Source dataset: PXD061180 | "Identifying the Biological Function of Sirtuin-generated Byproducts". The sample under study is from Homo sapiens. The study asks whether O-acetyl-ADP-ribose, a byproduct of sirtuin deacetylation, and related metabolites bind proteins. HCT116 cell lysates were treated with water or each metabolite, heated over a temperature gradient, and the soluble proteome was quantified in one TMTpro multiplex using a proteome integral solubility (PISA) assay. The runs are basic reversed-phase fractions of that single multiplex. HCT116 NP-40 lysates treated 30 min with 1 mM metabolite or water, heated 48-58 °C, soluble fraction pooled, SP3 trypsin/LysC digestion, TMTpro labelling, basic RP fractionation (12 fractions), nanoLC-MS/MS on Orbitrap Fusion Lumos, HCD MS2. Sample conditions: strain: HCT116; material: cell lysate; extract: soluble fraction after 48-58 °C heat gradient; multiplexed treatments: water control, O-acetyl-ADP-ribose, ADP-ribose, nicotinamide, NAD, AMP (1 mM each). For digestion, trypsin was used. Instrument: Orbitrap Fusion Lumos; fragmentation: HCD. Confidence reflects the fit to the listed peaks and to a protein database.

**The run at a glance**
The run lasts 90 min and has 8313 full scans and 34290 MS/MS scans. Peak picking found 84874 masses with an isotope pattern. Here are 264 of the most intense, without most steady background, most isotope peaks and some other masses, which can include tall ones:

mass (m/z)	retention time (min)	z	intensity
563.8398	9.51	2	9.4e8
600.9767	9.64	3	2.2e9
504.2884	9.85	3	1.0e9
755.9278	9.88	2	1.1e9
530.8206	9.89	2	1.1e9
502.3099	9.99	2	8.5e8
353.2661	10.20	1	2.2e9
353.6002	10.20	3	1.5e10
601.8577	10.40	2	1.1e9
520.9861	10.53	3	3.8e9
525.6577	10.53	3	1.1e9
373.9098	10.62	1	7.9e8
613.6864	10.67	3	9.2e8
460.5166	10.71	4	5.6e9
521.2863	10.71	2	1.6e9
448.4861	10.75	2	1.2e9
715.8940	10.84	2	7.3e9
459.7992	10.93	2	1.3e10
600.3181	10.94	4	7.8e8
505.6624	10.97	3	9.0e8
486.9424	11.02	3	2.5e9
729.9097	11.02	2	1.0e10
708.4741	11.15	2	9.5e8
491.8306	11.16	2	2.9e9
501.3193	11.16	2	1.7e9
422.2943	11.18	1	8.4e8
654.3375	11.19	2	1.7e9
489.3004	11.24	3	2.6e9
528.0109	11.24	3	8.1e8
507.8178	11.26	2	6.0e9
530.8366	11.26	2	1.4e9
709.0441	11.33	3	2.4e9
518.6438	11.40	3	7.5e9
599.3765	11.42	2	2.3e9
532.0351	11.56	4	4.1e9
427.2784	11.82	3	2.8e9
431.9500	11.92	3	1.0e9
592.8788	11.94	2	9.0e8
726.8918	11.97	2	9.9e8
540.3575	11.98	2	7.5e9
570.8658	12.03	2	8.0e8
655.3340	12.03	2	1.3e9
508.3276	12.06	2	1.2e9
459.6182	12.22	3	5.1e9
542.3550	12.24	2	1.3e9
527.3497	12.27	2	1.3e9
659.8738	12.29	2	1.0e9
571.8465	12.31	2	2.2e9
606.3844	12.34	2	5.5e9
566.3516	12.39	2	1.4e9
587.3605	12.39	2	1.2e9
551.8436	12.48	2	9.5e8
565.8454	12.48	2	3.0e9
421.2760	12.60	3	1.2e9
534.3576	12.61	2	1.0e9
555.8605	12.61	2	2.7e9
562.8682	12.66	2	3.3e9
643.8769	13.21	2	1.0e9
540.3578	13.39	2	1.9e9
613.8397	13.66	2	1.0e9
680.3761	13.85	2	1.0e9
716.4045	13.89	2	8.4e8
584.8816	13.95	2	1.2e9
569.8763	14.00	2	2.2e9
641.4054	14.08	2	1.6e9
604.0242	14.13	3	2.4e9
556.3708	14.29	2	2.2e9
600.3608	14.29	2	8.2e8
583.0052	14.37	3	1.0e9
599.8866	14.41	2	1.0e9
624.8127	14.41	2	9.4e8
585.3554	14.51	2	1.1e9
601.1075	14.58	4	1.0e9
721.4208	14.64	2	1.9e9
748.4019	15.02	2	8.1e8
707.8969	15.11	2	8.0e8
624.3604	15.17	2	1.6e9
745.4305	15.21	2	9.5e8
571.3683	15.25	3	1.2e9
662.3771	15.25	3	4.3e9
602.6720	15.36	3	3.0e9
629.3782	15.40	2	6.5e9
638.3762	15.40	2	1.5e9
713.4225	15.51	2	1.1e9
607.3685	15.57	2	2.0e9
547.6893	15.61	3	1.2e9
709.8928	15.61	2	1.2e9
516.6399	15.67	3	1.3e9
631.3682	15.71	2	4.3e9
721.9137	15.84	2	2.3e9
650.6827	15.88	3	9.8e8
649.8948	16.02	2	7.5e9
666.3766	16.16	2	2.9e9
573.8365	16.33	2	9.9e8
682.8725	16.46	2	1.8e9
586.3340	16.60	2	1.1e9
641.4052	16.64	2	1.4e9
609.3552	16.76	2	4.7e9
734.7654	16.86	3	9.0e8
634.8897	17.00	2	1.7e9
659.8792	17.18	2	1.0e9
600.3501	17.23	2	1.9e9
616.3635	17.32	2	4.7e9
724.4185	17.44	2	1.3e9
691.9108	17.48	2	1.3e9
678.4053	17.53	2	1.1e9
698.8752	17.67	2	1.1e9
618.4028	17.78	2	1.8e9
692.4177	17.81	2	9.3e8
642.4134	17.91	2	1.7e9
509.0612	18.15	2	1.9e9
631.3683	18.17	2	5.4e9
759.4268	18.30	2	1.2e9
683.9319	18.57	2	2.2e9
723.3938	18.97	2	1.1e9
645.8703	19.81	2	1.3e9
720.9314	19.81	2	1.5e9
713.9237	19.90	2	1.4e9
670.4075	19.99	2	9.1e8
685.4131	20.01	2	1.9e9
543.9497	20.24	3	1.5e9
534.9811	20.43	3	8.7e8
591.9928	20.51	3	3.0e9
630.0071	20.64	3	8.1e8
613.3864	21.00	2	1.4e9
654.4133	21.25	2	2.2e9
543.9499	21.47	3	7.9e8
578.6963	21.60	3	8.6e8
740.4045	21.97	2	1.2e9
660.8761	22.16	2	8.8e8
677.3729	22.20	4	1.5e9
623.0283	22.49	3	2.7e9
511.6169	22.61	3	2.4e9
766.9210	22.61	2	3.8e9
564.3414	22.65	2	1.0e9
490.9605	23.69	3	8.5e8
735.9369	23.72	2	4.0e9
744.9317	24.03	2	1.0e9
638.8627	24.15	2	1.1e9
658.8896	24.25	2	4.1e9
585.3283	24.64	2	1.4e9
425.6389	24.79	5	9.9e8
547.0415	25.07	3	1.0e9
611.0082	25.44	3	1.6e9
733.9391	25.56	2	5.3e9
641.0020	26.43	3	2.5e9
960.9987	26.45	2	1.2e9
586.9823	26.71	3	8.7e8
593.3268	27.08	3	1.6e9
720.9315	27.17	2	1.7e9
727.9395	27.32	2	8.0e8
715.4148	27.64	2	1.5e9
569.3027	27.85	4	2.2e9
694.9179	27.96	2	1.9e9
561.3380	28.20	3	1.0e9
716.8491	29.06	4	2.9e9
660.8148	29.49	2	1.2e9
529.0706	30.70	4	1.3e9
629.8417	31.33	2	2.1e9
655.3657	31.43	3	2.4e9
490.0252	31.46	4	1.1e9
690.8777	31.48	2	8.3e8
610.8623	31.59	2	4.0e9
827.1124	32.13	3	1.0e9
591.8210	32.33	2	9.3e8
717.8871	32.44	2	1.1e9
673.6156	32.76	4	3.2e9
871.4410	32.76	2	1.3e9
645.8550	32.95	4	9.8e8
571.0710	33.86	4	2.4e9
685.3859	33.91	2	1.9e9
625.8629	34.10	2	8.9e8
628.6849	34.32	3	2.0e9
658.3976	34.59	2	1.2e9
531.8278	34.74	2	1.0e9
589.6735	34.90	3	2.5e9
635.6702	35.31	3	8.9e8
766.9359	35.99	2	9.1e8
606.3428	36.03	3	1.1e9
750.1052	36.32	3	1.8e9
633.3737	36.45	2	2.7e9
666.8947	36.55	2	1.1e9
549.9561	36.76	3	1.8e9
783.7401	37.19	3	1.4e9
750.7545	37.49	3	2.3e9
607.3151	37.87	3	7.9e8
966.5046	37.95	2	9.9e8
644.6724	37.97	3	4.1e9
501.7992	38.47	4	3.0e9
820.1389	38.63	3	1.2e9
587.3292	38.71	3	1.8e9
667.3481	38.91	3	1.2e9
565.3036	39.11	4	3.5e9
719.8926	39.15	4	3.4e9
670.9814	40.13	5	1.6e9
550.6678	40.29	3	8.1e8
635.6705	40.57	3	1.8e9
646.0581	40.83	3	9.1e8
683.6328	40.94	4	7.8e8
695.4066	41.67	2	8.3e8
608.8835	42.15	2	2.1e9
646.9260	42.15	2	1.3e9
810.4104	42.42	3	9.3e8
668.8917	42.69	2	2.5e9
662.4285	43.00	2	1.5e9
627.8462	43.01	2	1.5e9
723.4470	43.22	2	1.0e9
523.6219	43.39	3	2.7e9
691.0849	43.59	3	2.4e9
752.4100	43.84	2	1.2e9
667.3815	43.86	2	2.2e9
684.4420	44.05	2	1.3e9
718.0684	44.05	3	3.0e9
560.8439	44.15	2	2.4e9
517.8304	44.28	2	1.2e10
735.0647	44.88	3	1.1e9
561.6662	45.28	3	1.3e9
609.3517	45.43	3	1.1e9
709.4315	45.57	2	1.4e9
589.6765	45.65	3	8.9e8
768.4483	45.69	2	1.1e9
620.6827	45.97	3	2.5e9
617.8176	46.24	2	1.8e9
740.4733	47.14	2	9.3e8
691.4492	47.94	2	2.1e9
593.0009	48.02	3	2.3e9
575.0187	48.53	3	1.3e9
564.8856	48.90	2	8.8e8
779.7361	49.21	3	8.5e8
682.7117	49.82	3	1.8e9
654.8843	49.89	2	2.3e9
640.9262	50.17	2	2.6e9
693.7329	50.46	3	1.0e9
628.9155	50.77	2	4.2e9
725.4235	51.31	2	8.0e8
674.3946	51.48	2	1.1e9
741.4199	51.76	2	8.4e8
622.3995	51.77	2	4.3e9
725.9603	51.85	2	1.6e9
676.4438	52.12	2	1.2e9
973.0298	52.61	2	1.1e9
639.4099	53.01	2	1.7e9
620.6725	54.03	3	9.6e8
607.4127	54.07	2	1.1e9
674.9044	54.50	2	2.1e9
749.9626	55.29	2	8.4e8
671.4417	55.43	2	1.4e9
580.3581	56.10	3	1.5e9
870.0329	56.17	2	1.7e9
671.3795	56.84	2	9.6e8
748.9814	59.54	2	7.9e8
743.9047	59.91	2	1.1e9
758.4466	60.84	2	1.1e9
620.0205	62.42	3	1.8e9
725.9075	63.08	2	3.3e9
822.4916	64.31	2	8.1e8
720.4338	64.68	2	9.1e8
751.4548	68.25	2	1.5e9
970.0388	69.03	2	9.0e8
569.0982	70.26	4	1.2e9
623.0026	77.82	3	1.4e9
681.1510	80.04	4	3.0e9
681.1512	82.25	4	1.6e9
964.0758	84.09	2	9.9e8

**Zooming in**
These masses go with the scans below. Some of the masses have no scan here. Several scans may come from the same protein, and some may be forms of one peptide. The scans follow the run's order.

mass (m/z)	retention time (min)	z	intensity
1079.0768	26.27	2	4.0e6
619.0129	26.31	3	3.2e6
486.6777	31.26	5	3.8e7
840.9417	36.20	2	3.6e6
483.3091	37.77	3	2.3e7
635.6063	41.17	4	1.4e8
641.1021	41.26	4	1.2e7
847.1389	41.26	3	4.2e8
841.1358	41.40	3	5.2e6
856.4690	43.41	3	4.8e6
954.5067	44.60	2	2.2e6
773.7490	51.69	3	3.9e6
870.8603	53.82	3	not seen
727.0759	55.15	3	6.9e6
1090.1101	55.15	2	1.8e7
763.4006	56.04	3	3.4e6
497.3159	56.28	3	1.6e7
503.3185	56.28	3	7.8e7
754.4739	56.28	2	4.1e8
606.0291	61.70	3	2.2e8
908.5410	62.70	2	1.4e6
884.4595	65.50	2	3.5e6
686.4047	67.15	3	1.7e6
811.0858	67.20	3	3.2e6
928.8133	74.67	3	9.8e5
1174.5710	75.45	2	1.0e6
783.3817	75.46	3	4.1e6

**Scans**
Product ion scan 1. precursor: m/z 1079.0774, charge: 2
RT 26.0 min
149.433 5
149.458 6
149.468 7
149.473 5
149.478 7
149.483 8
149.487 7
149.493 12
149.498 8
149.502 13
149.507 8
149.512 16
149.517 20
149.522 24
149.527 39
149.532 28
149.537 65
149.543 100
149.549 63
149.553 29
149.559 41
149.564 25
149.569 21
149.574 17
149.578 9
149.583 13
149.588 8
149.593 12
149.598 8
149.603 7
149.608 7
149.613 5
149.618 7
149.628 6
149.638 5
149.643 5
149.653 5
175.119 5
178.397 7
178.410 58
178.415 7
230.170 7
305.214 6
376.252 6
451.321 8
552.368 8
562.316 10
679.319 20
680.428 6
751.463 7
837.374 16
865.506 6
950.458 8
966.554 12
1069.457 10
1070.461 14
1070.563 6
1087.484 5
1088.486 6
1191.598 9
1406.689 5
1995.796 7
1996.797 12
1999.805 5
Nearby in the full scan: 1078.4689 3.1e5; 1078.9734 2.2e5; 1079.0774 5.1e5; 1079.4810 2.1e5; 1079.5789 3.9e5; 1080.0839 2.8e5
Peak labels:
- 451.321: y1 +K[TMTpro]
- 552.368: y2 +T
- 680.428: y3 +Q
- 751.463: y4 +A
- 865.506: y5 +N
- 966.554: y6 +T
- 376.252: b1 +[TMTpro]-A
- 562.316: b3 +AD
- 837.374: b5 +C[Carbamidomethyl]D
- 950.458: b6 +L
- 1191.598: b8 +QI
- 1406.689: b10 +TN
- 1070.563: prec-NH3²⁺
- 305.214: intact tag
Sequence: [TMTpro]-AADC[Carbamidomethyl]DLQITNAQTK[TMTpro]
Match confidence: high, 90%
Other contenders: -

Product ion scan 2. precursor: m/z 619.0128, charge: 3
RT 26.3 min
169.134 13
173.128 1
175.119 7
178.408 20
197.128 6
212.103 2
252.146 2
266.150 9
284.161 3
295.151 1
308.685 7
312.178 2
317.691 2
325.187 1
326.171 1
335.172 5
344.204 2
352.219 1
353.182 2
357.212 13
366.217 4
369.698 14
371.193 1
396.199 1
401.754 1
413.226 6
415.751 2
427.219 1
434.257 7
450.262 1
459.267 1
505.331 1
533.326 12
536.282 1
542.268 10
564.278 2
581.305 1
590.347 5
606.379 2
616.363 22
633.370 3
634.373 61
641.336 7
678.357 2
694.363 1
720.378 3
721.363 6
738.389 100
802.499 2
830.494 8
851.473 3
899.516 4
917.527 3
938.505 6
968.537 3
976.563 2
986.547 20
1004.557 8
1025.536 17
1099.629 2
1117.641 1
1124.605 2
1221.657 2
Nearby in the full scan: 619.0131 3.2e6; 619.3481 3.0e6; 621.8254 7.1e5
Peak labels:
- 175.119: y1 +R
- 312.178: y2 +H
- 413.226: y3 +T
- 542.268: y4 +E
- 641.336: y5 +V
- 738.389: y6 +P
- 369.698: y6²⁺
- 851.473: y7 +I
- 938.505: y8 +S
- 1025.536: y9 +S
- 1124.605: y10 +V
- 1221.657: y11 +P
- 434.257: b1 +[TMTpro]-E
- 533.326: b2 +V
- 634.373: b3 +T
- 830.494: b5 +PV
- 917.527: b6 +S
- 1004.557: b7 +S
- 1117.641: b8 +I
- 295.151: y2-NH3
- 396.199: y3-NH3
- 720.378: y6-H2O
- 721.363: y6-NH3
- 616.363: b3-H2O
- 899.516: b6-H2O
- 986.547: b7-H2O
- 1099.629: b8-H2O
- 505.331: a2
- 606.379: a3
- 802.499: a5
- 976.563: a7
- 169.134: internal PV-CO
- 197.128: internal PV
- 266.150: internal PVS-H2O
- 284.161: internal PVS
- 326.171: internal PVE
- 371.193: internal PVSS
- 427.219: internal PVET
- 564.278: internal PVETH
Sequence: [TMTpro]-EVTPVSSIPVETHR
Match confidence: very high, 99%
Other contenders: -

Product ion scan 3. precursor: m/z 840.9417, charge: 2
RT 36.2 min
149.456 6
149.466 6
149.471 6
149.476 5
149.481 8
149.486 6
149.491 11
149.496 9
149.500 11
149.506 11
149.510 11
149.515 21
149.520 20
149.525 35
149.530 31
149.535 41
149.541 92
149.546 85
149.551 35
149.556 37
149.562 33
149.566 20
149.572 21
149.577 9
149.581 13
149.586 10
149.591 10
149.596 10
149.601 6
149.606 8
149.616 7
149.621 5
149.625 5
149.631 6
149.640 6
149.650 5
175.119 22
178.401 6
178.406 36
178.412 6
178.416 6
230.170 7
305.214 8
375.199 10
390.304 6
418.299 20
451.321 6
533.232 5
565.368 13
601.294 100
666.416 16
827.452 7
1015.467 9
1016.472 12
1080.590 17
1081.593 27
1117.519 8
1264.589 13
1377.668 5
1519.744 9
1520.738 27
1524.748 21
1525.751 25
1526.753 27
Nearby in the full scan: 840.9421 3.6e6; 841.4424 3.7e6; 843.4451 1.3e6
Peak labels:
- 175.119: y1 +R
- 375.199: y3 +AE
- 601.294: y5 +PE
- 1015.467: y9
- 418.299: b1 +[TMTpro]-L
- 565.368: b2 +F
- 666.416: b3 +T
- 1080.590: b7
- 390.304: a1
- 305.214: intact tag
Sequence: [TMTpro]-LFTPTTDPEAER
Match confidence: very high, 99%
Other contenders: -

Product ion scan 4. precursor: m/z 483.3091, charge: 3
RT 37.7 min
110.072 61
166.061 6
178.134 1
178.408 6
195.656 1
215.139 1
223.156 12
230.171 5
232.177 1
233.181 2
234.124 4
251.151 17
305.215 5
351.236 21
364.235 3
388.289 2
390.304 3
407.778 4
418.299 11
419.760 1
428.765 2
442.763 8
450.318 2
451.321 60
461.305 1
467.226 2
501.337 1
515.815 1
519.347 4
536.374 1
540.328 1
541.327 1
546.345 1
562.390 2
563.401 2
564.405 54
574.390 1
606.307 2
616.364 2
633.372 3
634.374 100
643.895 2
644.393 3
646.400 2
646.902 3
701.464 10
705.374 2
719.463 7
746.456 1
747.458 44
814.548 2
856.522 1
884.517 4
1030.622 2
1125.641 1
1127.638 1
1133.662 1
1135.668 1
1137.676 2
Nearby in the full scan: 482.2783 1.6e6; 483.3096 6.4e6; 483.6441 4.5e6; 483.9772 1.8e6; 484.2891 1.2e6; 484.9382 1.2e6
Peak labels:
- 451.321: y1 +K[TMTpro]
- 564.405: y2 +I
- 701.464: y3 +H
- 351.236: y3²⁺
- 814.548: y4 +I
- 407.778: y4²⁺
- 1030.622: y6 +TD
- 515.815: y6²⁺
- 418.299: b1 +[TMTpro]-I
- 519.347: b2 +T
- 634.374: b3 +D
- 747.458: b4 +I
- 884.517: b5 +H
- 442.763: b5²⁺
- 501.337: b2-H2O
- 616.364: b3-H2O
- 390.304: a1
- 719.463: a4
- 856.522: a5
- 223.156: internal IH-CO
- 251.151: internal IH
- 364.235: internal IHI
- 467.226: internal TDIH
- 110.072: imm H
- 305.215: intact tag
Sequence: [TMTpro]-ITDIHIK[TMTpro]
Match confidence: very high, 99%
Other contenders: -

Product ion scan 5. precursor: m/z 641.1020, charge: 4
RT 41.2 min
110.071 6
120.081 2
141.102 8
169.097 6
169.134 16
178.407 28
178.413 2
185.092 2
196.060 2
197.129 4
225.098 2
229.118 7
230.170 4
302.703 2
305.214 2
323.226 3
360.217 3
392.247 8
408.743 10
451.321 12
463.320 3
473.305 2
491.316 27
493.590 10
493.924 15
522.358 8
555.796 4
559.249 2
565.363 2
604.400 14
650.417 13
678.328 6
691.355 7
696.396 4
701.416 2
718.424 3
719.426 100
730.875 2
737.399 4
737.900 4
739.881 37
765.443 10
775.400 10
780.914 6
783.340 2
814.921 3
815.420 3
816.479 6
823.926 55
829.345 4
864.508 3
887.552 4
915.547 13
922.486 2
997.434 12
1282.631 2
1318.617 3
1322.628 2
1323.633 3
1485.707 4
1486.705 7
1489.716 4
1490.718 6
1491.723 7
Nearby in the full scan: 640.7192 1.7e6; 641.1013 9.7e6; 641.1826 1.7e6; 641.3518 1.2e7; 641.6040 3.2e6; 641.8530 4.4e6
Peak labels:
- 451.321: y1 +K[TMTpro]
- 522.358: y2 +A
- 650.417: y4 +GA
- 765.443: y5 +D
- 864.508: y6 +V
- 1282.631: y10
- 691.355: y11²⁺ +V
- 739.881: y12²⁺ +P
- 493.590: y12³⁺
- 775.400: y13²⁺ +A
- 823.926: y14²⁺ +P
- 392.247: b1 +[TMTpro]-S
- 491.316: b2 +V
- 604.400: b3 +I
- 719.426: b4 +D
- 816.479: b5 +P
- 915.547: b6 +V
- 730.875: y12-H2O²⁺
- 814.921: y14-H2O²⁺
- 815.420: y14-NH3²⁺
- 473.305: b2-H2O
- 701.416: b4-H2O
- 463.320: a2
- 887.552: a6
- 141.102: internal PA-CO
- 169.097: internal PA
- 169.134: internal PV-CO
- 197.129: internal PV
- 225.098: internal SH
- 229.118: internal ID
- 559.249: internal PAPVGD[Cation:Na]
- 110.071: imm H
- 305.214: intact tag
- 493.924: y12³⁺ M+1
Sequence: [TMTpro]-SVIDPVPAPVGDSHVDGAAK[TMTpro] plus a sodium ion in place of a proton (+21.982 Da), site not determined
Match confidence: high, 90%
Other contenders: -

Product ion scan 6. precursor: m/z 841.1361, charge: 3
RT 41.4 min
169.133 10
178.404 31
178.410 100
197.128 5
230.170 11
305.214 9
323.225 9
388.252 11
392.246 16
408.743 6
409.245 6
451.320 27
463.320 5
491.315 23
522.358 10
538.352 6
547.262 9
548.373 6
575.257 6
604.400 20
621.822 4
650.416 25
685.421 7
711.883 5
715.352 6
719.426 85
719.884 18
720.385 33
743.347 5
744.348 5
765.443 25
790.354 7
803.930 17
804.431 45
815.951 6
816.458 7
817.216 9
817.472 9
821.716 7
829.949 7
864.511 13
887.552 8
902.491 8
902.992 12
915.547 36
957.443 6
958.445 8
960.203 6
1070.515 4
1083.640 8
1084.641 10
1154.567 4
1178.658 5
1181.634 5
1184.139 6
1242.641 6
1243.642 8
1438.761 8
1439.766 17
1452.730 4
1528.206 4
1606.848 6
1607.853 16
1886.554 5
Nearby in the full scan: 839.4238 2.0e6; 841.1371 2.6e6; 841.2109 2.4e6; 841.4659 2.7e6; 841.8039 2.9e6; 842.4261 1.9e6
Peak labels:
- 451.320: y1 +K[TMTpro]
- 522.358: y2 +A
- 650.416: y4 +GA
- 765.443: y5 +D
- 864.511: y6 +V
- 1242.641: y10
- 621.822: y10²⁺
- 1438.761: y12 +PV
- 719.884: y12²⁺
- 1606.848: y14 +PA
- 803.930: y14²⁺
- 392.246: b1 +[TMTpro]-S
- 491.315: b2 +V
- 604.400: b3 +I
- 719.426: b4 +D
- 915.547: b6 +PV
- 1083.640: b8 +PA
- 463.320: a2
- 887.552: a6
- 169.133: internal PV-CO
- 197.128: internal PV
- 575.257: internal PVGD[Dehydrated]SH
- 305.214: intact tag
- 1084.641: b8 M+1
- 1243.642: y10 M+1
Sequence: [TMTpro]-SVIDPVPAPVGD[Dehydrated]SHVDGAAK[TMTpro]
Match confidence: low, 50%
Other contenders: [TMTpro]-SVIDPVPAPVGDS[Dehydrated]HVDGAAK[TMTpro] - low, 40%; something unlisted - very low, 10%

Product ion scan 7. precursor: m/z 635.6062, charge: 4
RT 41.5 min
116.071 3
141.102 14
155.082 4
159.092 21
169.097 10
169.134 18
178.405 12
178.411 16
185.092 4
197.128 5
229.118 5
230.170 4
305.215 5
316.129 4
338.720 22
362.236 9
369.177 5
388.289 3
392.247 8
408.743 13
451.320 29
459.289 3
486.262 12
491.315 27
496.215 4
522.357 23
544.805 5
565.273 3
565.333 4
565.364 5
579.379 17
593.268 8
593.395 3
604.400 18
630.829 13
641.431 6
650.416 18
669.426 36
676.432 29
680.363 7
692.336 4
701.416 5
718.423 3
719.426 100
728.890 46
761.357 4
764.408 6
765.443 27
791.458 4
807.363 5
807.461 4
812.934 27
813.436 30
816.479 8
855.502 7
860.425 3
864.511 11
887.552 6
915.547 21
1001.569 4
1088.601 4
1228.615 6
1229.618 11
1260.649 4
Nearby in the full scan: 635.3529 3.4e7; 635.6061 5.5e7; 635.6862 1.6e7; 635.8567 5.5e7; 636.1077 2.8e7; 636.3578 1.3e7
Against scan 5, this peptide measures about 21.98 Da lighter. Recurring here: scan 5's b4, b5, b6, y1, y2, y4, y5 and y6. Shifted by that mass, divided by the ion's charge: that scan's y10 to 1260.649, y11²⁺ to 680.363, y12²⁺ to 728.890, y12³⁺ to 486.262, y13²⁺ to 764.408.
Peak labels:
- 451.320: y1 +K[TMTpro]
- 522.357: y2 +A
- 593.395: y3 +A
- 650.416: y4 +G
- 765.443: y5 +D
- 864.511: y6 +V
- 1001.569: y7 +H
- 1088.601: y8 +S
- 544.805: y8²⁺
- 1260.649: y10 +GD
- 630.829: y10²⁺
- 680.363: y11²⁺ +V
- 728.890: y12²⁺ +P
- 486.262: y12³⁺
- 764.408: y13²⁺ +A
- 812.934: y14²⁺ +P
- 392.247: b1 +[TMTpro]-S
- 491.315: b2 +V
- 604.400: b3 +I
- 719.426: b4 +D
- 816.479: b5 +P
- 915.547: b6 +V
- 701.416: b4-H2O
- 887.552: a6
- 141.102: internal PA-CO
- 169.097: internal PA
- 169.134: internal PV-CO
- 197.128: internal PV
- 229.118: internal ID
- 369.177: internal PVGD
- 593.268: internal PVGDSH
- 305.215: intact tag
- 813.436: y14²⁺ M+1
Sequence: [TMTpro]-SVIDPVPAPVGDSHVDGAAK[TMTpro]
Match confidence: very high, 99%
Other contenders: -
Likely interfering peptide: [TMTpro]-GPPLWEEDPGAK[TMTpro], charge 3, m/z 635.35; its peaks: b2 459.289, y3 579.379, b4 669.426, y4 676.432, y5 791.458, b5 855.502, b8 1228.615

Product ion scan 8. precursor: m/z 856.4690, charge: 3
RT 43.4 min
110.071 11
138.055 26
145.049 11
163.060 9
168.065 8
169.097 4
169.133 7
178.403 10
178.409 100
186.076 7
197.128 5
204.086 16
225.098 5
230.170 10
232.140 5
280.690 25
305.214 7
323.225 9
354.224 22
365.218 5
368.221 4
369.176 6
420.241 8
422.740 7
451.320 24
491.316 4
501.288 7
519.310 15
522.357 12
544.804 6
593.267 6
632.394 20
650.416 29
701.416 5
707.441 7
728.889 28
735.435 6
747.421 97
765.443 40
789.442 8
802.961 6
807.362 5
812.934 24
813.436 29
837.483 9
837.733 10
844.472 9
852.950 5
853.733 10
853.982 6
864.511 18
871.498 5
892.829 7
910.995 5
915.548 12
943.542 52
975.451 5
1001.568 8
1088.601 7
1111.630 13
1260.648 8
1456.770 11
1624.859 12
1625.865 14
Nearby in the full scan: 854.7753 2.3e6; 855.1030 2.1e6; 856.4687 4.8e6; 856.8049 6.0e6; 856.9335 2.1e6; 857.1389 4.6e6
Relative to scan 7, the neutral mass is about 27.99 Da heavier. Recurring here: scan 7's y5, y6, y7, y8, y8²⁺, y10, y12²⁺ and y14²⁺. Moved by the same mass: that scan's b1 to 420.241, b2 to 519.310, b3 to 632.394, b4 to 747.421, b5 to 844.472.
Peak labels:
- 451.320: y1 +K[TMTpro]
- 522.357: y2 +A
- 650.416: y4 +GA
- 765.443: y5 +D
- 864.511: y6 +V
- 1001.568: y7 +H
- 501.288: y7²⁺
- 1088.601: y8 +S
- 544.804: y8²⁺
- 1260.648: y10 +GD
- 1456.770: y12 +PV
- 728.889: y12²⁺
- 1624.859: y14 +PA
- 812.934: y14²⁺
- 910.995: y16²⁺ +PV
- 420.241: b1 +[TMTpro]-S[Formyl]
- 519.310: b2 +V
- 632.394: b3 +I
- 747.421: b4 +D
- 844.472: b5 +P
- 943.542: b6 +V
- 1111.630: b8 +PA
- 491.316: a2
- 915.548: a6
- 169.097: internal PA
- 169.133: internal PV-CO
- 197.128: internal PV
- 225.098: internal SH
- 365.218: internal PVPA
- 369.176: internal PVGD
- 593.267: internal PVGDSH
- 110.071: imm H
- 305.214: intact tag
- 813.436: y14²⁺ M+1
- 1625.865: y14 M+1
Sequence: [TMTpro]-S[Formyl]VIDPVPAPVGDSHVDGAAK[TMTpro]
Match confidence: high, 90%
Other contenders: -

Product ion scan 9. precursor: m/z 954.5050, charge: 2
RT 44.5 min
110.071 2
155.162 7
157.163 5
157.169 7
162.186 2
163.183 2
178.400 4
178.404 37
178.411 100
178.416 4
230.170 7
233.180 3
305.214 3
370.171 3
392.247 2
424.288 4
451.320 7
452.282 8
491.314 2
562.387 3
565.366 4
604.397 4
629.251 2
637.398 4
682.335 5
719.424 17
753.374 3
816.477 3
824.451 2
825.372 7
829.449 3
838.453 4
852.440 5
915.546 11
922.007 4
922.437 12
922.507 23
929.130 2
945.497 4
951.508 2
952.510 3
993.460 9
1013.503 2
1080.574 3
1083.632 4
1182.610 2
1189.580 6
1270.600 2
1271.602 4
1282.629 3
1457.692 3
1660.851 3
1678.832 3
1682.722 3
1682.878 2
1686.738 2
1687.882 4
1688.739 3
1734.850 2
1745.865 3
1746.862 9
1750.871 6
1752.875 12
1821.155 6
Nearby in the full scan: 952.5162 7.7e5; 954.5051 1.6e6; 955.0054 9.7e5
Compared with scan 7, this peptide measures about 631.40 Da lighter. Shared peaks include scan 7's b1, b2, b3, b4, b5 and b6. Moved by the same mass: that scan's y7 to 370.171 (y3 here), y10 to 629.251 (y6 here).
Peak labels:
- 370.171: y3 +HVD
- 629.251: y6 +GDS
- 825.372: y8 +PV
- 993.460: y10 +PA
- 1189.580: y12 +PV
- 392.247: b1 +[TMTpro]-S
- 491.314: b2 +V
- 604.397: b3 +I
- 719.424: b4 +D
- 816.477: b5 +P
- 915.546: b6 +V
- 1083.632: b8 +PA
- 838.453: b14²⁺
- 829.449: b14-H2O²⁺
- 945.497: prec-H2O²⁺
- 110.071: imm H
- 305.214: intact tag
Sequence: [TMTpro]-SVIDPVPAPVGDSHVD
Match confidence: very high, 99%
Other contenders: -

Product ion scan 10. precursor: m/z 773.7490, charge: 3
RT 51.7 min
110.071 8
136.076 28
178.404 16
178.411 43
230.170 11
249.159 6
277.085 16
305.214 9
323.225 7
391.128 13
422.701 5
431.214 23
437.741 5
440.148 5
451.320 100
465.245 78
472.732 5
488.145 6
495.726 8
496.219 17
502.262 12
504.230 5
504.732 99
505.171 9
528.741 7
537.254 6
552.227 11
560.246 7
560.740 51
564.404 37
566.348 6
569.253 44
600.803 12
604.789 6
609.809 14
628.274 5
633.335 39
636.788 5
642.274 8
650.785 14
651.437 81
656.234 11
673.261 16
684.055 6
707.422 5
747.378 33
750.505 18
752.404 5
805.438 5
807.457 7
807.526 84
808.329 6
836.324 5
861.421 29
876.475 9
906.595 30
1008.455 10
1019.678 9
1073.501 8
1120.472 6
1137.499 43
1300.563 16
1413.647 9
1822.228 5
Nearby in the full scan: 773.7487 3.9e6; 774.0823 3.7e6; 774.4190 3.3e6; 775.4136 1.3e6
Peak labels:
- 451.320: y1 +K[TMTpro]
- 564.404: y2 +I
- 651.437: y3 +S
- 750.505: y4 +V
- 807.526: y5 +G
- 906.595: y6 +V
- 1019.678: y7 +L
- 465.245: b1 +[TMTpro]-C[Carbamidomethyl]
- 633.335: b3 +PA
- 747.378: b4 +N
- 861.421: b5 +N
- 1008.455: b6 +M[Oxidation]
- 1137.499: b7 +E
- 1300.563: b8 +Y
- 1413.647: b9 +L
- 1073.501: b7-CH4SO
- 1120.472: b7-NH3
- 277.085: internal M[Oxidation]E
- 391.128: internal NM[Oxidation]E
- 440.148: internal M[Oxidation]EY
- 505.171: internal NNM[Oxidation]E
- 673.261: internal PANNM[Oxidation]E
- 136.076: imm Y
- 305.214: intact tag
Sequence: [TMTpro]-C[Carbamidomethyl]PANNM[Oxidation]EYLVGVSIK[TMTpro]
Match confidence: very high, 99%
Other contenders: -

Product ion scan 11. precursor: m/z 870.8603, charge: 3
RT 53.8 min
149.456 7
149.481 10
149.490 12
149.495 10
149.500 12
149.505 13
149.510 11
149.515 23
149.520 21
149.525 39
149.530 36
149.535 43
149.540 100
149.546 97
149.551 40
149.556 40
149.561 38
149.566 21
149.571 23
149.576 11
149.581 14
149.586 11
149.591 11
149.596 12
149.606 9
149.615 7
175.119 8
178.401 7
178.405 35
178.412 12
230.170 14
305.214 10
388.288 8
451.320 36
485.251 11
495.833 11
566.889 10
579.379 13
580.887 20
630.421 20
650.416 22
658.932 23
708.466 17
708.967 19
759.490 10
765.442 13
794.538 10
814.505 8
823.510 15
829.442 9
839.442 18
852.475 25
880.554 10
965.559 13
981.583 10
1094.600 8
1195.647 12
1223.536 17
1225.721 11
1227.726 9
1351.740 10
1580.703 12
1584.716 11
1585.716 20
Peak labels:
- 451.320: y1 +K[TMTpro]
- 579.379: y2 +Q
- 650.416: y3 +A
- 765.442: y4 +D
- 852.475: y5 +S
- 965.559: y6 +L
- 1094.600: y7 +E
- 1195.647: y8 +T
- 1351.740: y10 +GV
- 794.538: b2 +[TMTpro]-GK[TMTpro]
- 495.833: b4²⁺ +PV
- 580.887: b6²⁺ +GL
- 630.421: b7²⁺ +V
- 658.932: b8²⁺ +G
- 708.466: b9²⁺ +V
- 823.510: b11²⁺ +TE
- 814.505: b11-H2O²⁺
- 305.214: intact tag
- 708.967: b9²⁺ M+1
Sequence: [TMTpro]-GK[TMTpro]PVGLVGVTELSDAQK[TMTpro]
Match confidence: very high, 99%
Other contenders: -

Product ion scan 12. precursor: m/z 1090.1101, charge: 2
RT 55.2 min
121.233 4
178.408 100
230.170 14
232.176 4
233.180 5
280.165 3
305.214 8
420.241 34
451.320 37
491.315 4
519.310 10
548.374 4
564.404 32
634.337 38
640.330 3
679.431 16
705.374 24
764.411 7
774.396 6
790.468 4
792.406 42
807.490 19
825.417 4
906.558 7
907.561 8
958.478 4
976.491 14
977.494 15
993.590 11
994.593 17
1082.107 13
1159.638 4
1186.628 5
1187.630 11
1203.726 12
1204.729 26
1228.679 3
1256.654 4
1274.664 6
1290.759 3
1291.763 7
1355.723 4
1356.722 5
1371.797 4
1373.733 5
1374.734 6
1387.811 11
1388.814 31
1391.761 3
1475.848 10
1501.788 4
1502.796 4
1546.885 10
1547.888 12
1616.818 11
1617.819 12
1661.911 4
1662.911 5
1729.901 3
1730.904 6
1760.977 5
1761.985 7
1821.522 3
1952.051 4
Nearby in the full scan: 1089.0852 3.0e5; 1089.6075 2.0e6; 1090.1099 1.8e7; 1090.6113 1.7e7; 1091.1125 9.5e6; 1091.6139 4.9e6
Peak labels:
- 451.320: y1 +K[TMTpro]
- 564.404: y2 +L
- 679.431: y3 +D
- 807.490: y4 +Q
- 906.558: y5 +V
- 993.590: y6 +S
- 1203.726: y8 +PL
- 1290.759: y9 +S
- 1387.811: y10 +P
- 420.241: b1 +[TMTpro]-D
- 519.310: b2 +V
- 634.337: b3 +D
- 705.374: b4 +A
- 792.406: b5 +S
- 976.491: b7 +PS
- 1186.628: b9 +PL
- 790.468: y4-NH3
- 774.396: b5-H2O
- 958.478: b7-H2O
- 491.315: a2
- 764.411: a5
- 640.330: internal PLSVQD
- 305.214: intact tag
- 907.561: y5 M+1
- 977.494: b7 M+1
Sequence: [TMTpro]-DVDASPSPLSVQDLK[TMTpro]
Match confidence: very high, 99%
Other contenders: -

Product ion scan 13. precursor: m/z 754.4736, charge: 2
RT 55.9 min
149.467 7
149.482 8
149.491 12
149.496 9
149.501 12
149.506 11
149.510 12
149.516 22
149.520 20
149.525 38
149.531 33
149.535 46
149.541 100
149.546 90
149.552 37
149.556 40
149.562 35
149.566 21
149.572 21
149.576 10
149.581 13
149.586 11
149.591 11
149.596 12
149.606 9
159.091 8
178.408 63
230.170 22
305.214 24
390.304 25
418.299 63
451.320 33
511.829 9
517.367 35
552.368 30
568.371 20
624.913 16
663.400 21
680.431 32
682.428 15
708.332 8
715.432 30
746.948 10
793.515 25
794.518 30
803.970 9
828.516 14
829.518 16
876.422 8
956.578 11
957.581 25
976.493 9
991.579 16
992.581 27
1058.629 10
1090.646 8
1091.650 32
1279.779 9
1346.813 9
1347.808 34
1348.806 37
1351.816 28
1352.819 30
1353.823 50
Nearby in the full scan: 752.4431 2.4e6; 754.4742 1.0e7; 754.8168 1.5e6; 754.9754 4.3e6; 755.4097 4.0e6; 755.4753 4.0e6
Peak labels:
- 451.320: y1 +K[TMTpro]
- 552.368: y2 +T
- 715.432: y3 +Y
- 828.516: y4 +L
- 991.579: y5 +Y
- 1090.646: y6 +V
- 418.299: b1 +[TMTpro]-I
- 517.367: b2 +V
- 680.431: b3 +Y
- 793.515: b4 +L
- 956.578: b5 +Y
- 390.304: a1
- 305.214: intact tag
Sequence: [TMTpro]-IVYLYTK[TMTpro]
Match confidence: very high, 99%
Other contenders: -

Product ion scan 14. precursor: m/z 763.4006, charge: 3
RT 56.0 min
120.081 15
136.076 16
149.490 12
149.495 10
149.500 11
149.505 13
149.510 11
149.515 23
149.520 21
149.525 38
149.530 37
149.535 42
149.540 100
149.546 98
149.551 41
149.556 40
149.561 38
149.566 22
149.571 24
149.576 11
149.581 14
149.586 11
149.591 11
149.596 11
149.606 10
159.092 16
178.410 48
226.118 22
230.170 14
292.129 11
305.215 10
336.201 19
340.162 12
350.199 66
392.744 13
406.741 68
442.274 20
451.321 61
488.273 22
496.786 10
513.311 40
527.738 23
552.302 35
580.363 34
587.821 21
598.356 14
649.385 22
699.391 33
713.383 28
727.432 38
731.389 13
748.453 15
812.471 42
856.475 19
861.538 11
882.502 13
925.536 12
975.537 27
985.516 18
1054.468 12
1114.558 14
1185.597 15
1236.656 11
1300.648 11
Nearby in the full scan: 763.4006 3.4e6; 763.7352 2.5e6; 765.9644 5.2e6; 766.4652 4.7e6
Peak labels:
- 451.321: y1 +K[TMTpro]
- 580.363: y2 +E
- 727.432: y3 +F
- 856.475: y4 +E
- 985.516: y5 +E
- 1114.558: y6 +E
- 1185.597: y7 +A
- 442.274: b1 +[TMTpro]-H
- 513.311: b2 +A
- 699.391: b3 +W
- 350.199: b3²⁺
- 812.471: b4 +L
- 406.741: b4²⁺
- 975.537: b5 +Y
- 488.273: b5²⁺
- 552.302: b6²⁺ +Q
- 587.821: b7²⁺ +A
- 120.081: imm F
- 136.076: imm Y
- 159.092: imm W
- 305.215: intact tag
Sequence: [TMTpro]-HAWLYQAEEEFEK[TMTpro]
Match confidence: very high, 99%
Other contenders: -

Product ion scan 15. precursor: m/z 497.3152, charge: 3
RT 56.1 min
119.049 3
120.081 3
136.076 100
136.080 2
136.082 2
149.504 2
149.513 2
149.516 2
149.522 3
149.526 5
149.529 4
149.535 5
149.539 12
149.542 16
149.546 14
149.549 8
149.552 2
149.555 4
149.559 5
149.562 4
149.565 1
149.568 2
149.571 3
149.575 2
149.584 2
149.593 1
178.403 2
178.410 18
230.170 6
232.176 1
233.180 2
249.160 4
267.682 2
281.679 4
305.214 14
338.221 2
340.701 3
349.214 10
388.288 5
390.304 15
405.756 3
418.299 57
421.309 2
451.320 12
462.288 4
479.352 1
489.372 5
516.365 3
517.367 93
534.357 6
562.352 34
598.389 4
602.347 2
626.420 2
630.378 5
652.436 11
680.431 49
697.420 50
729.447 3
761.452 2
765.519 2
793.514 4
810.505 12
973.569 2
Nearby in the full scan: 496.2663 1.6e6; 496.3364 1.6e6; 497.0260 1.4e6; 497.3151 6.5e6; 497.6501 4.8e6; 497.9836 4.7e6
Against scan 13, this peptide measures about 18.01 Da lighter. Recurring here: scan 13's b1, b2, b3, b4 and y1. Shifted by that mass: scan 13's y2 to 534.357, y3 to 697.420, y4 to 810.505, y5 to 973.569.
Peak labels:
- 451.320: y1 +K[TMTpro]
- 534.357: y2 +T[Dehydrated]
- 267.682: y2²⁺
- 697.420: y3 +Y
- 349.214: y3²⁺
- 810.505: y4 +L
- 405.756: y4²⁺
- 973.569: y5 +Y
- 418.299: b1 +[TMTpro]-I
- 517.367: b2 +V
- 680.431: b3 +Y
- 793.514: b4 +L
- 340.701: y3-NH3²⁺
- 390.304: a1
- 489.372: a2
- 652.436: a3
- 765.519: a4
- 136.076: imm Y
- 305.214: intact tag
Sequence: [TMTpro]-IVYLYT[Dehydrated]K[TMTpro]
Match confidence: high, 90%
Other contenders: -

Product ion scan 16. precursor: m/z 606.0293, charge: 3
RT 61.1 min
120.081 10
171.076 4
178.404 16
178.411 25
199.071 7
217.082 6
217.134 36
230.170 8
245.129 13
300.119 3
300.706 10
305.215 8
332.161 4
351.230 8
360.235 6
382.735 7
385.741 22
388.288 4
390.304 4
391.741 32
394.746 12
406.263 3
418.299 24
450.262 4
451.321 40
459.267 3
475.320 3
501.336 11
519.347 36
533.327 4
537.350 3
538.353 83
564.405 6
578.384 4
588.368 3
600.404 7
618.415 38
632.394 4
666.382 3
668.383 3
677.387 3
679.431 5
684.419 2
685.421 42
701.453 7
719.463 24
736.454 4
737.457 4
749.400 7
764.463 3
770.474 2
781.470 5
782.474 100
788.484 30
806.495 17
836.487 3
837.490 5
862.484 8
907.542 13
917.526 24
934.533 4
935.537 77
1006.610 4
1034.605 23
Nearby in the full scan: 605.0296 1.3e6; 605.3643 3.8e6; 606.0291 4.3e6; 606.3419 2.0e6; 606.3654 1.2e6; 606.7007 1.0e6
Peak labels:
- 451.321: y1 +K[TMTpro]
- 538.353: y2 +S
- 685.421: y3 +F
- 782.474: y4 +P
- 391.741: y4²⁺
- 418.299: b1 +[TMTpro]-I
- 519.347: b2 +T
- 618.415: b3 +V
- 719.463: b4 +T
- 806.495: b5 +S
- 935.537: b6 +E
- 1034.605: b7 +V
- 764.463: y4-H2O
- 382.735: y4-H2O²⁺
- 501.336: b2-H2O
- 600.404: b3-H2O
- 701.453: b4-H2O
- 788.484: b5-H2O
- 917.526: b6-H2O
- 390.304: a1
- 907.542: a6
- 1006.610: a7
- 199.071: internal SE-H2O
- 217.082: internal SE
- 217.134: internal PF-CO
- 245.129: internal PF
- 332.161: internal PFS
- 120.081: imm F
- 305.215: intact tag
Sequence: [TMTpro]-ITVTSEVPFSK[TMTpro]
Match confidence: very high, 99%
Other contenders: -
Likely interfering peptide: [TMTpro]-ITM[Oxidation]LGIQGDLK[TMTpro], charge 3, m/z 605.03; its peaks: y2 564.405, b3 666.382, y3 679.431, y4 736.454, b5 836.487

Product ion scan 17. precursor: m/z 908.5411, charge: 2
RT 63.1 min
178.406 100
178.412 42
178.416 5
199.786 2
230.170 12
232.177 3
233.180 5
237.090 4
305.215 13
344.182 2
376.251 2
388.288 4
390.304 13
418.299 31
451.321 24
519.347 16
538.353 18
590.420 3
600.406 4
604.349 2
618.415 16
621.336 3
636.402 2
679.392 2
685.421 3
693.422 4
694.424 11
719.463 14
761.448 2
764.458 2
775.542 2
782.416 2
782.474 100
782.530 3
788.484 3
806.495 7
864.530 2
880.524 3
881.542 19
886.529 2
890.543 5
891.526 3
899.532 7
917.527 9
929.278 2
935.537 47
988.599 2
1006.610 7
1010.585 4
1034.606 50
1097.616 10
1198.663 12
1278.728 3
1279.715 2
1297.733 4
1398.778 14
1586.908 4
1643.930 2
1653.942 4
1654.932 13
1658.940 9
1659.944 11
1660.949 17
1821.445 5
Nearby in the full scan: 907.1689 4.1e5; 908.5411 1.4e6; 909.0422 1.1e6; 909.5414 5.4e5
The same neutral mass as scan 16, in a different charge state, but 2 min later. The peaks in common include scan 16's b4, b5, b6, b7, y1, y2, y3 and y4.
Peak labels:
- 451.321: y1 +K[TMTpro]
- 538.353: y2 +S
- 685.421: y3 +F
- 782.474: y4 +P
- 881.542: y5 +V
- 1010.585: y6 +E
- 1097.616: y7 +S
- 1198.663: y8 +T
- 1297.733: y9 +V
- 1398.778: y10 +T
- 418.299: b1 +[TMTpro]-I
- 519.347: b2 +T
- 618.415: b3 +V
- 719.463: b4 +T
- 806.495: b5 +S
- 935.537: b6 +E
- 1034.606: b7 +V
- 1278.728: b9 +PF
- 764.458: y4-H2O
- 1279.715: y9-H2O
- 600.406: b3-H2O
- 788.484: b5-H2O
- 917.527: b6-H2O
- 390.304: a1
- 590.420: a3
- 1006.610: a7
- 899.532: prec-H2O²⁺
- 305.215: intact tag
Sequence: [TMTpro]-ITVTSEVPFSK[TMTpro]
Match confidence: very high, 99%
Other contenders: -

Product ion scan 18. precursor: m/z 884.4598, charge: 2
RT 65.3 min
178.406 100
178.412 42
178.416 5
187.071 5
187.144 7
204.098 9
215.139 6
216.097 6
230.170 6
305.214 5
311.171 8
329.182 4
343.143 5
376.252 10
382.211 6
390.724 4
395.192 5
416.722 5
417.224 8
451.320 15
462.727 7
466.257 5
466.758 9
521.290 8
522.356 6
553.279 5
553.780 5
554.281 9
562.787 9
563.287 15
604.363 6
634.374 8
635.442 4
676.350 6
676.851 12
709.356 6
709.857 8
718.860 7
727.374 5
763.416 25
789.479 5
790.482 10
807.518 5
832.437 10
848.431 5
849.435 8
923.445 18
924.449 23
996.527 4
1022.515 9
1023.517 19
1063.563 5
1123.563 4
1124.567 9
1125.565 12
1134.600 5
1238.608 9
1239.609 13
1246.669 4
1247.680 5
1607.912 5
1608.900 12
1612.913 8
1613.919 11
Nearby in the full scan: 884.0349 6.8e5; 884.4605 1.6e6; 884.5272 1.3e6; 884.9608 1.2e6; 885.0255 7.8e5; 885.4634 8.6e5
Peak labels:
- 204.098: y2 +AN
- 521.290: b2 +[TMTpro]-SE
- 634.374: b3 +L
- 763.416: b4 +E
- 923.445: b5 +C[Carbamidomethyl]
- 1022.515: b6 +V
- 1123.563: b7 +T
- 187.071: y2-NH3
- 305.214: intact tag
Sequence: [TMTpro]-SELEC[Carbamidomethyl]VTNITLAN
Match confidence: high, 90%
Other contenders: -

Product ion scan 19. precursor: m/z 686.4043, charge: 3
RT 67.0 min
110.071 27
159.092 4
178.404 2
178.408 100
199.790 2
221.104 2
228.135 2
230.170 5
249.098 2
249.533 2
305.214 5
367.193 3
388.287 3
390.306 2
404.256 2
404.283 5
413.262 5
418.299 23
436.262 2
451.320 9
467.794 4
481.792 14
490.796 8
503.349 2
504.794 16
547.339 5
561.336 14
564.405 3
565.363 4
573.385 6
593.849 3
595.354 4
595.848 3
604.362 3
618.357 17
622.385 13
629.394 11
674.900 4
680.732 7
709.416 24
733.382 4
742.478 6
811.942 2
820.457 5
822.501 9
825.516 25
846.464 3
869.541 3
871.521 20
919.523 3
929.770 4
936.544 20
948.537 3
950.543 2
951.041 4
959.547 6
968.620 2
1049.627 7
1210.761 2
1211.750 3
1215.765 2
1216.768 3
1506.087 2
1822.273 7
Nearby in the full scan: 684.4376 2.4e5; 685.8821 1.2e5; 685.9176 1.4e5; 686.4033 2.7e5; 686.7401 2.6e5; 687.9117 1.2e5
Peak labels:
- 451.320: y1 +K[TMTpro]
- 565.363: y2 +N
- 622.385: y3 +G
- 709.416: y4 +S
- 822.501: y5 +L
- 936.544: y6 +N
- 1049.627: y7 +L
- 593.849: y8²⁺ +H
- 820.457: y12²⁺
- 418.299: b1 +[TMTpro]-L
- 629.394: b3 +PN
- 742.478: b4 +L
- 871.521: b5 +T[Formyl]
- 504.794: b6²⁺ +H
- 561.336: b7²⁺ +L
- 618.357: b8²⁺ +N
- 674.900: b9²⁺ +L
- 919.523: y6-NH3
- 811.942: y12-NH3²⁺
- 390.306: a1
- 680.732: prec-NH3³⁺
- 228.135: internal NL
- 110.071: imm H
- 305.214: intact tag
Sequence: [TMTpro]-LPNLT[Formyl]HLNLSGNK[TMTpro]
Match confidence: high, 90%
Other contenders: -

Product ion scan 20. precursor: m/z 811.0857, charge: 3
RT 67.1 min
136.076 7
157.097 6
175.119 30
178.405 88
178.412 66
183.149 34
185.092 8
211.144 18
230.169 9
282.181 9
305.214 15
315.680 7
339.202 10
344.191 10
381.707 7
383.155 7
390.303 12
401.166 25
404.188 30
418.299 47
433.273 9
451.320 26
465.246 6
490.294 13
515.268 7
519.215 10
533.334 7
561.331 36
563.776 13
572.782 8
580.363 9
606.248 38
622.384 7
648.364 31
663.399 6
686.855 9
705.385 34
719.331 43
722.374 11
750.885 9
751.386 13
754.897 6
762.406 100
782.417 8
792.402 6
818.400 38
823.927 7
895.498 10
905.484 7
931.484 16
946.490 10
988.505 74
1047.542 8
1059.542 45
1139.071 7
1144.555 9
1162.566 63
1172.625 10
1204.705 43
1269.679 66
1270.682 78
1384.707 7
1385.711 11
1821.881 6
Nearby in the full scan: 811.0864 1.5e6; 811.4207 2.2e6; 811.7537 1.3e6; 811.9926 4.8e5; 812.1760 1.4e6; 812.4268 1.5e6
Peak labels:
- 175.119: y1 +R
- 404.188: y3 +ND
- 519.215: y4 +D
- 606.248: y5 +S
- 719.331: y6 +L
- 818.400: y7 +V
- 931.484: y8 +L
- 988.505: y9 +G
- 1059.542: y10 +A
- 1172.625: y11 +L
- 1269.679: y12 +P
- 1384.707: y13 +D
- 433.273: b2 +[TMTpro]-GA
- 490.294: b3 +G
- 561.331: b4 +A
- 648.364: b5 +S
- 705.385: b6 +G
- 762.406: b7 +G
- 946.490: b9 +PS
- 1047.542: b10 +T
- 1162.566: b11 +D
- 1144.555: b11-H2O
- 533.334: a4
- 157.097: internal PS-CO
- 183.149: internal PL-CO
- 185.092: internal PS
- 211.144: internal PL
- 282.181: internal PLA
- 339.202: internal PLAG
- 401.166: internal PSTD
- 305.214: intact tag
- 1270.682: y12 M+1
- 1385.711: y13 M+1
Sequence: [TMTpro]-GAGASGGPSTDPLAGLVLSDNDR
Match confidence: very high, 99%
Other contenders: -

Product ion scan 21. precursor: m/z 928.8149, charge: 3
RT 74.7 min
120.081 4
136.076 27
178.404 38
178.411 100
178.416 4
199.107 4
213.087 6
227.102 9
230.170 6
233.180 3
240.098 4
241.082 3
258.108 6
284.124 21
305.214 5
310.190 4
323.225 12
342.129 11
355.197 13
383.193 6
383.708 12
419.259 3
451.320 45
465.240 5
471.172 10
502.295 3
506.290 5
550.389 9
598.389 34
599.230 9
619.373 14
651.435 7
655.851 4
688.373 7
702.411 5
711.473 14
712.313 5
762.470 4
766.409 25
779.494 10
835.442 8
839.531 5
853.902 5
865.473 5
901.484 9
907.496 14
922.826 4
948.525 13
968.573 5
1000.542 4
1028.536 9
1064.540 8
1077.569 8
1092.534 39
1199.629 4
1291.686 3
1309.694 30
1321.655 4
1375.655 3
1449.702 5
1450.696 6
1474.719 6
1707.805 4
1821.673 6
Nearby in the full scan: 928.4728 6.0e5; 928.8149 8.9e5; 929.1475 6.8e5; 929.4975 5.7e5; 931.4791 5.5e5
Peak labels:
- 451.320: y1 +K[TMTpro]
- 598.389: y2 +F
- 711.473: y3 +L
- 839.531: y4 +Q
- 968.573: y5 +E
- 1309.694: y8 +PDE
- 419.259: b1 +[TMTpro]-N
- 506.290: b2 +S
- 619.373: b3 +L
- 766.409: b4 +M[Oxidation]
- 1092.534: b6 +YY
- 1375.655: b9 +PEG
- 1474.719: b10 +V
- 1291.686: y8-H2O
- 702.411: b4-CH4SO
- 865.473: b5-CH4SO
- 1028.536: b6-CH4SO
- 1064.540: a6
- 284.124: internal PEG
- 342.129: internal PDE
- 383.193: internal PEGV
- 471.172: internal PDEE
- 599.230: internal PDEEQ
- 712.313: internal PDEEQL
- 120.081: imm F
- 136.076: imm Y
- 305.214: intact tag
Sequence: [TMTpro]-NSLM[Oxidation]YYPEGVPDEEQLFK[TMTpro] picked at isotope +1
Match confidence: high, 90%
Other contenders: -

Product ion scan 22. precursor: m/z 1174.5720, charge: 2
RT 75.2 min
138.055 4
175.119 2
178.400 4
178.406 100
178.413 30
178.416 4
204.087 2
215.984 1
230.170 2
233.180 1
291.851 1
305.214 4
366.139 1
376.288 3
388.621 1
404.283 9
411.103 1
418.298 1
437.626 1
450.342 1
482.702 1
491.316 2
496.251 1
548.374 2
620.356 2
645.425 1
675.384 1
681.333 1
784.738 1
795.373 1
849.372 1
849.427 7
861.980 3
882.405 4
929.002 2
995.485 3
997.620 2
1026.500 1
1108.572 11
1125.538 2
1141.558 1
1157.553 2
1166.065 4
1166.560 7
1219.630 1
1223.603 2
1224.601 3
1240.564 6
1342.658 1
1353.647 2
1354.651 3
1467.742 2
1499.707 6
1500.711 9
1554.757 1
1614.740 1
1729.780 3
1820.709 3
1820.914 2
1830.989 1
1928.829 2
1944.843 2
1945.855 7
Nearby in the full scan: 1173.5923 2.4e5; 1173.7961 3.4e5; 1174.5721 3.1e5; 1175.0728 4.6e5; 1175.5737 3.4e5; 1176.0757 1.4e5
Peak labels:
- 175.119: y1 +R
- 496.251: y4 +FSS
- 681.333: y6 +QG
- 795.373: y7 +N
- 882.405: y8 +S
- 995.485: y9 +L
- 1108.572: y10 +L
- 1223.603: y11 +D
- 1499.707: y13 +FE
- 1614.740: y14 +D
- 1944.843: y17 +SEN
- 404.283: b1 +[TMTpro]-V
- 491.316: b2 +S
- 620.356: b3 +E
- 849.427: b5 +ND
- 1125.538: b7 +FE
- 1240.564: b8 +D
- 1353.647: b9 +L
- 376.288: a1
- 1166.065: prec-NH3²⁺
- 305.214: intact tag
- 1166.560: prec-NH3²⁺ M+1
- 1354.651: b9 M+1
- 1500.711: y13 M+1
Sequence: [TMTpro]-VSENDFEDLLSNQGFSSR
Match confidence: very high, 99%
Other contenders: -

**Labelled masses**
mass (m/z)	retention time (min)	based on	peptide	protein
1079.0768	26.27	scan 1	[TMTpro]-AADC[Carbamidomethyl]DLQITNAQTK[TMTpro]	RBBP6
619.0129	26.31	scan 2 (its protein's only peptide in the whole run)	[TMTpro]-EVTPVSSIPVETHR	ATP13A1 (rests on one peptide)
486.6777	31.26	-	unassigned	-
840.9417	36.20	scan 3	[TMTpro]-LFTPTTDPEAER	VPS13C
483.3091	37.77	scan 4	[TMTpro]-ITDIHIK[TMTpro]	VPS13C
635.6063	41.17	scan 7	[TMTpro]-SVIDPVPAPVGDSHVDGAAK[TMTpro]	PAK2
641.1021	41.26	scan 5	[TMTpro]-SVIDPVPAPVGDSHVDGAAK[TMTpro] + a sodium ion in place of a proton (+21.982 Da) (site open)	PAK2
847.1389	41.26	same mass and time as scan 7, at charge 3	[TMTpro]-SVIDPVPAPVGDSHVDGAAK[TMTpro]	PAK2
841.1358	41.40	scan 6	[TMTpro]-SVIDPVPAPVGD[Dehydrated]SHVDGAAK[TMTpro] (site uncertain)	PAK2
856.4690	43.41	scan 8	[TMTpro]-S[Formyl]VIDPVPAPVGDSHVDGAAK[TMTpro]	PAK2
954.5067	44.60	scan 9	[TMTpro]-SVIDPVPAPVGDSHVD	PAK2
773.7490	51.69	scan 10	[TMTpro]-C[Carbamidomethyl]PANNM[Oxidation]EYLVGVSIK[TMTpro]	VPS13C
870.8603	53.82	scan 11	[TMTpro]-GK[TMTpro]PVGLVGVTELSDAQK[TMTpro]	SUGP1
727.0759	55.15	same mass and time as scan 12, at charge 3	[TMTpro]-DVDASPSPLSVQDLK[TMTpro]	SUGP1
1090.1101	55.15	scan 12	[TMTpro]-DVDASPSPLSVQDLK[TMTpro]	SUGP1
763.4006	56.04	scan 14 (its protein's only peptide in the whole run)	[TMTpro]-HAWLYQAEEEFEK[TMTpro]	ESS2 (rests on one peptide)
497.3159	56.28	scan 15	[TMTpro]-IVYLYT[Dehydrated]K[TMTpro]	RPL34
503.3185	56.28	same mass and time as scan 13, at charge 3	[TMTpro]-IVYLYTK[TMTpro]	RPL34
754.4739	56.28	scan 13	[TMTpro]-IVYLYTK[TMTpro]	RPL34
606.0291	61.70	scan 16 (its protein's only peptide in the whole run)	[TMTpro]-ITVTSEVPFSK[TMTpro]	RPL22 (rests on one peptide)
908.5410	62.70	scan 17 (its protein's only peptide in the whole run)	[TMTpro]-ITVTSEVPFSK[TMTpro]	RPL22 (rests on one peptide)
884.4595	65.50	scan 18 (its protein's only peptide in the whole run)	[TMTpro]-SELEC[Carbamidomethyl]VTNITLAN	WASF2 (rests on one peptide)
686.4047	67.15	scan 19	[TMTpro]-LPNLT[Formyl]HLNLSGNK[TMTpro]	ANP32B
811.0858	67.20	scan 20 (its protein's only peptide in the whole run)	[TMTpro]-GAGASGGPSTDPLAGLVLSDNDR	MAPK7 (rests on one peptide)
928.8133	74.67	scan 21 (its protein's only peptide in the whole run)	[TMTpro]-NSLM[Oxidation]YYPEGVPDEEQLFK[TMTpro] picked at isotope +1	ESS2 (rests on one peptide)
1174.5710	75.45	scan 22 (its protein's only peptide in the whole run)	[TMTpro]-VSENDFEDLLSNQGFSSR	GAK (rests on one peptide)
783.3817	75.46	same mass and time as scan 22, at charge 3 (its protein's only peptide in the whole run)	[TMTpro]-VSENDFEDLLSNQGFSSR	GAK (rests on one peptide)

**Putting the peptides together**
- Scans 3, 4 and 10: 3 peptides of Intermembrane lipid transfer protein VPS13C (VPS13C, Q709C8). These scans cover residues 198-204, 2842-2856 and 3283-3294 of its 3753 residues.
- Scans 5, 6, 7, 8 and 9: 2 peptides of Serine/threonine-protein kinase PAK 2 (PAK2, Q13177). These scans cover residues 197-216 of its 524 residues.
- Scans 11 and 12: 2 peptides of SURP and G-patch domain-containing protein 1 (SUGP1, Q8IWZ8). These scans cover residues 405-419 and 426-442 of its 645 residues.
- Scans 14 and 21: 2 peptides of Splicing factor ESS-2 homolog (ESS2, Q96DF8). These scans cover residues 178-190 and 222-239 of its 476 residues.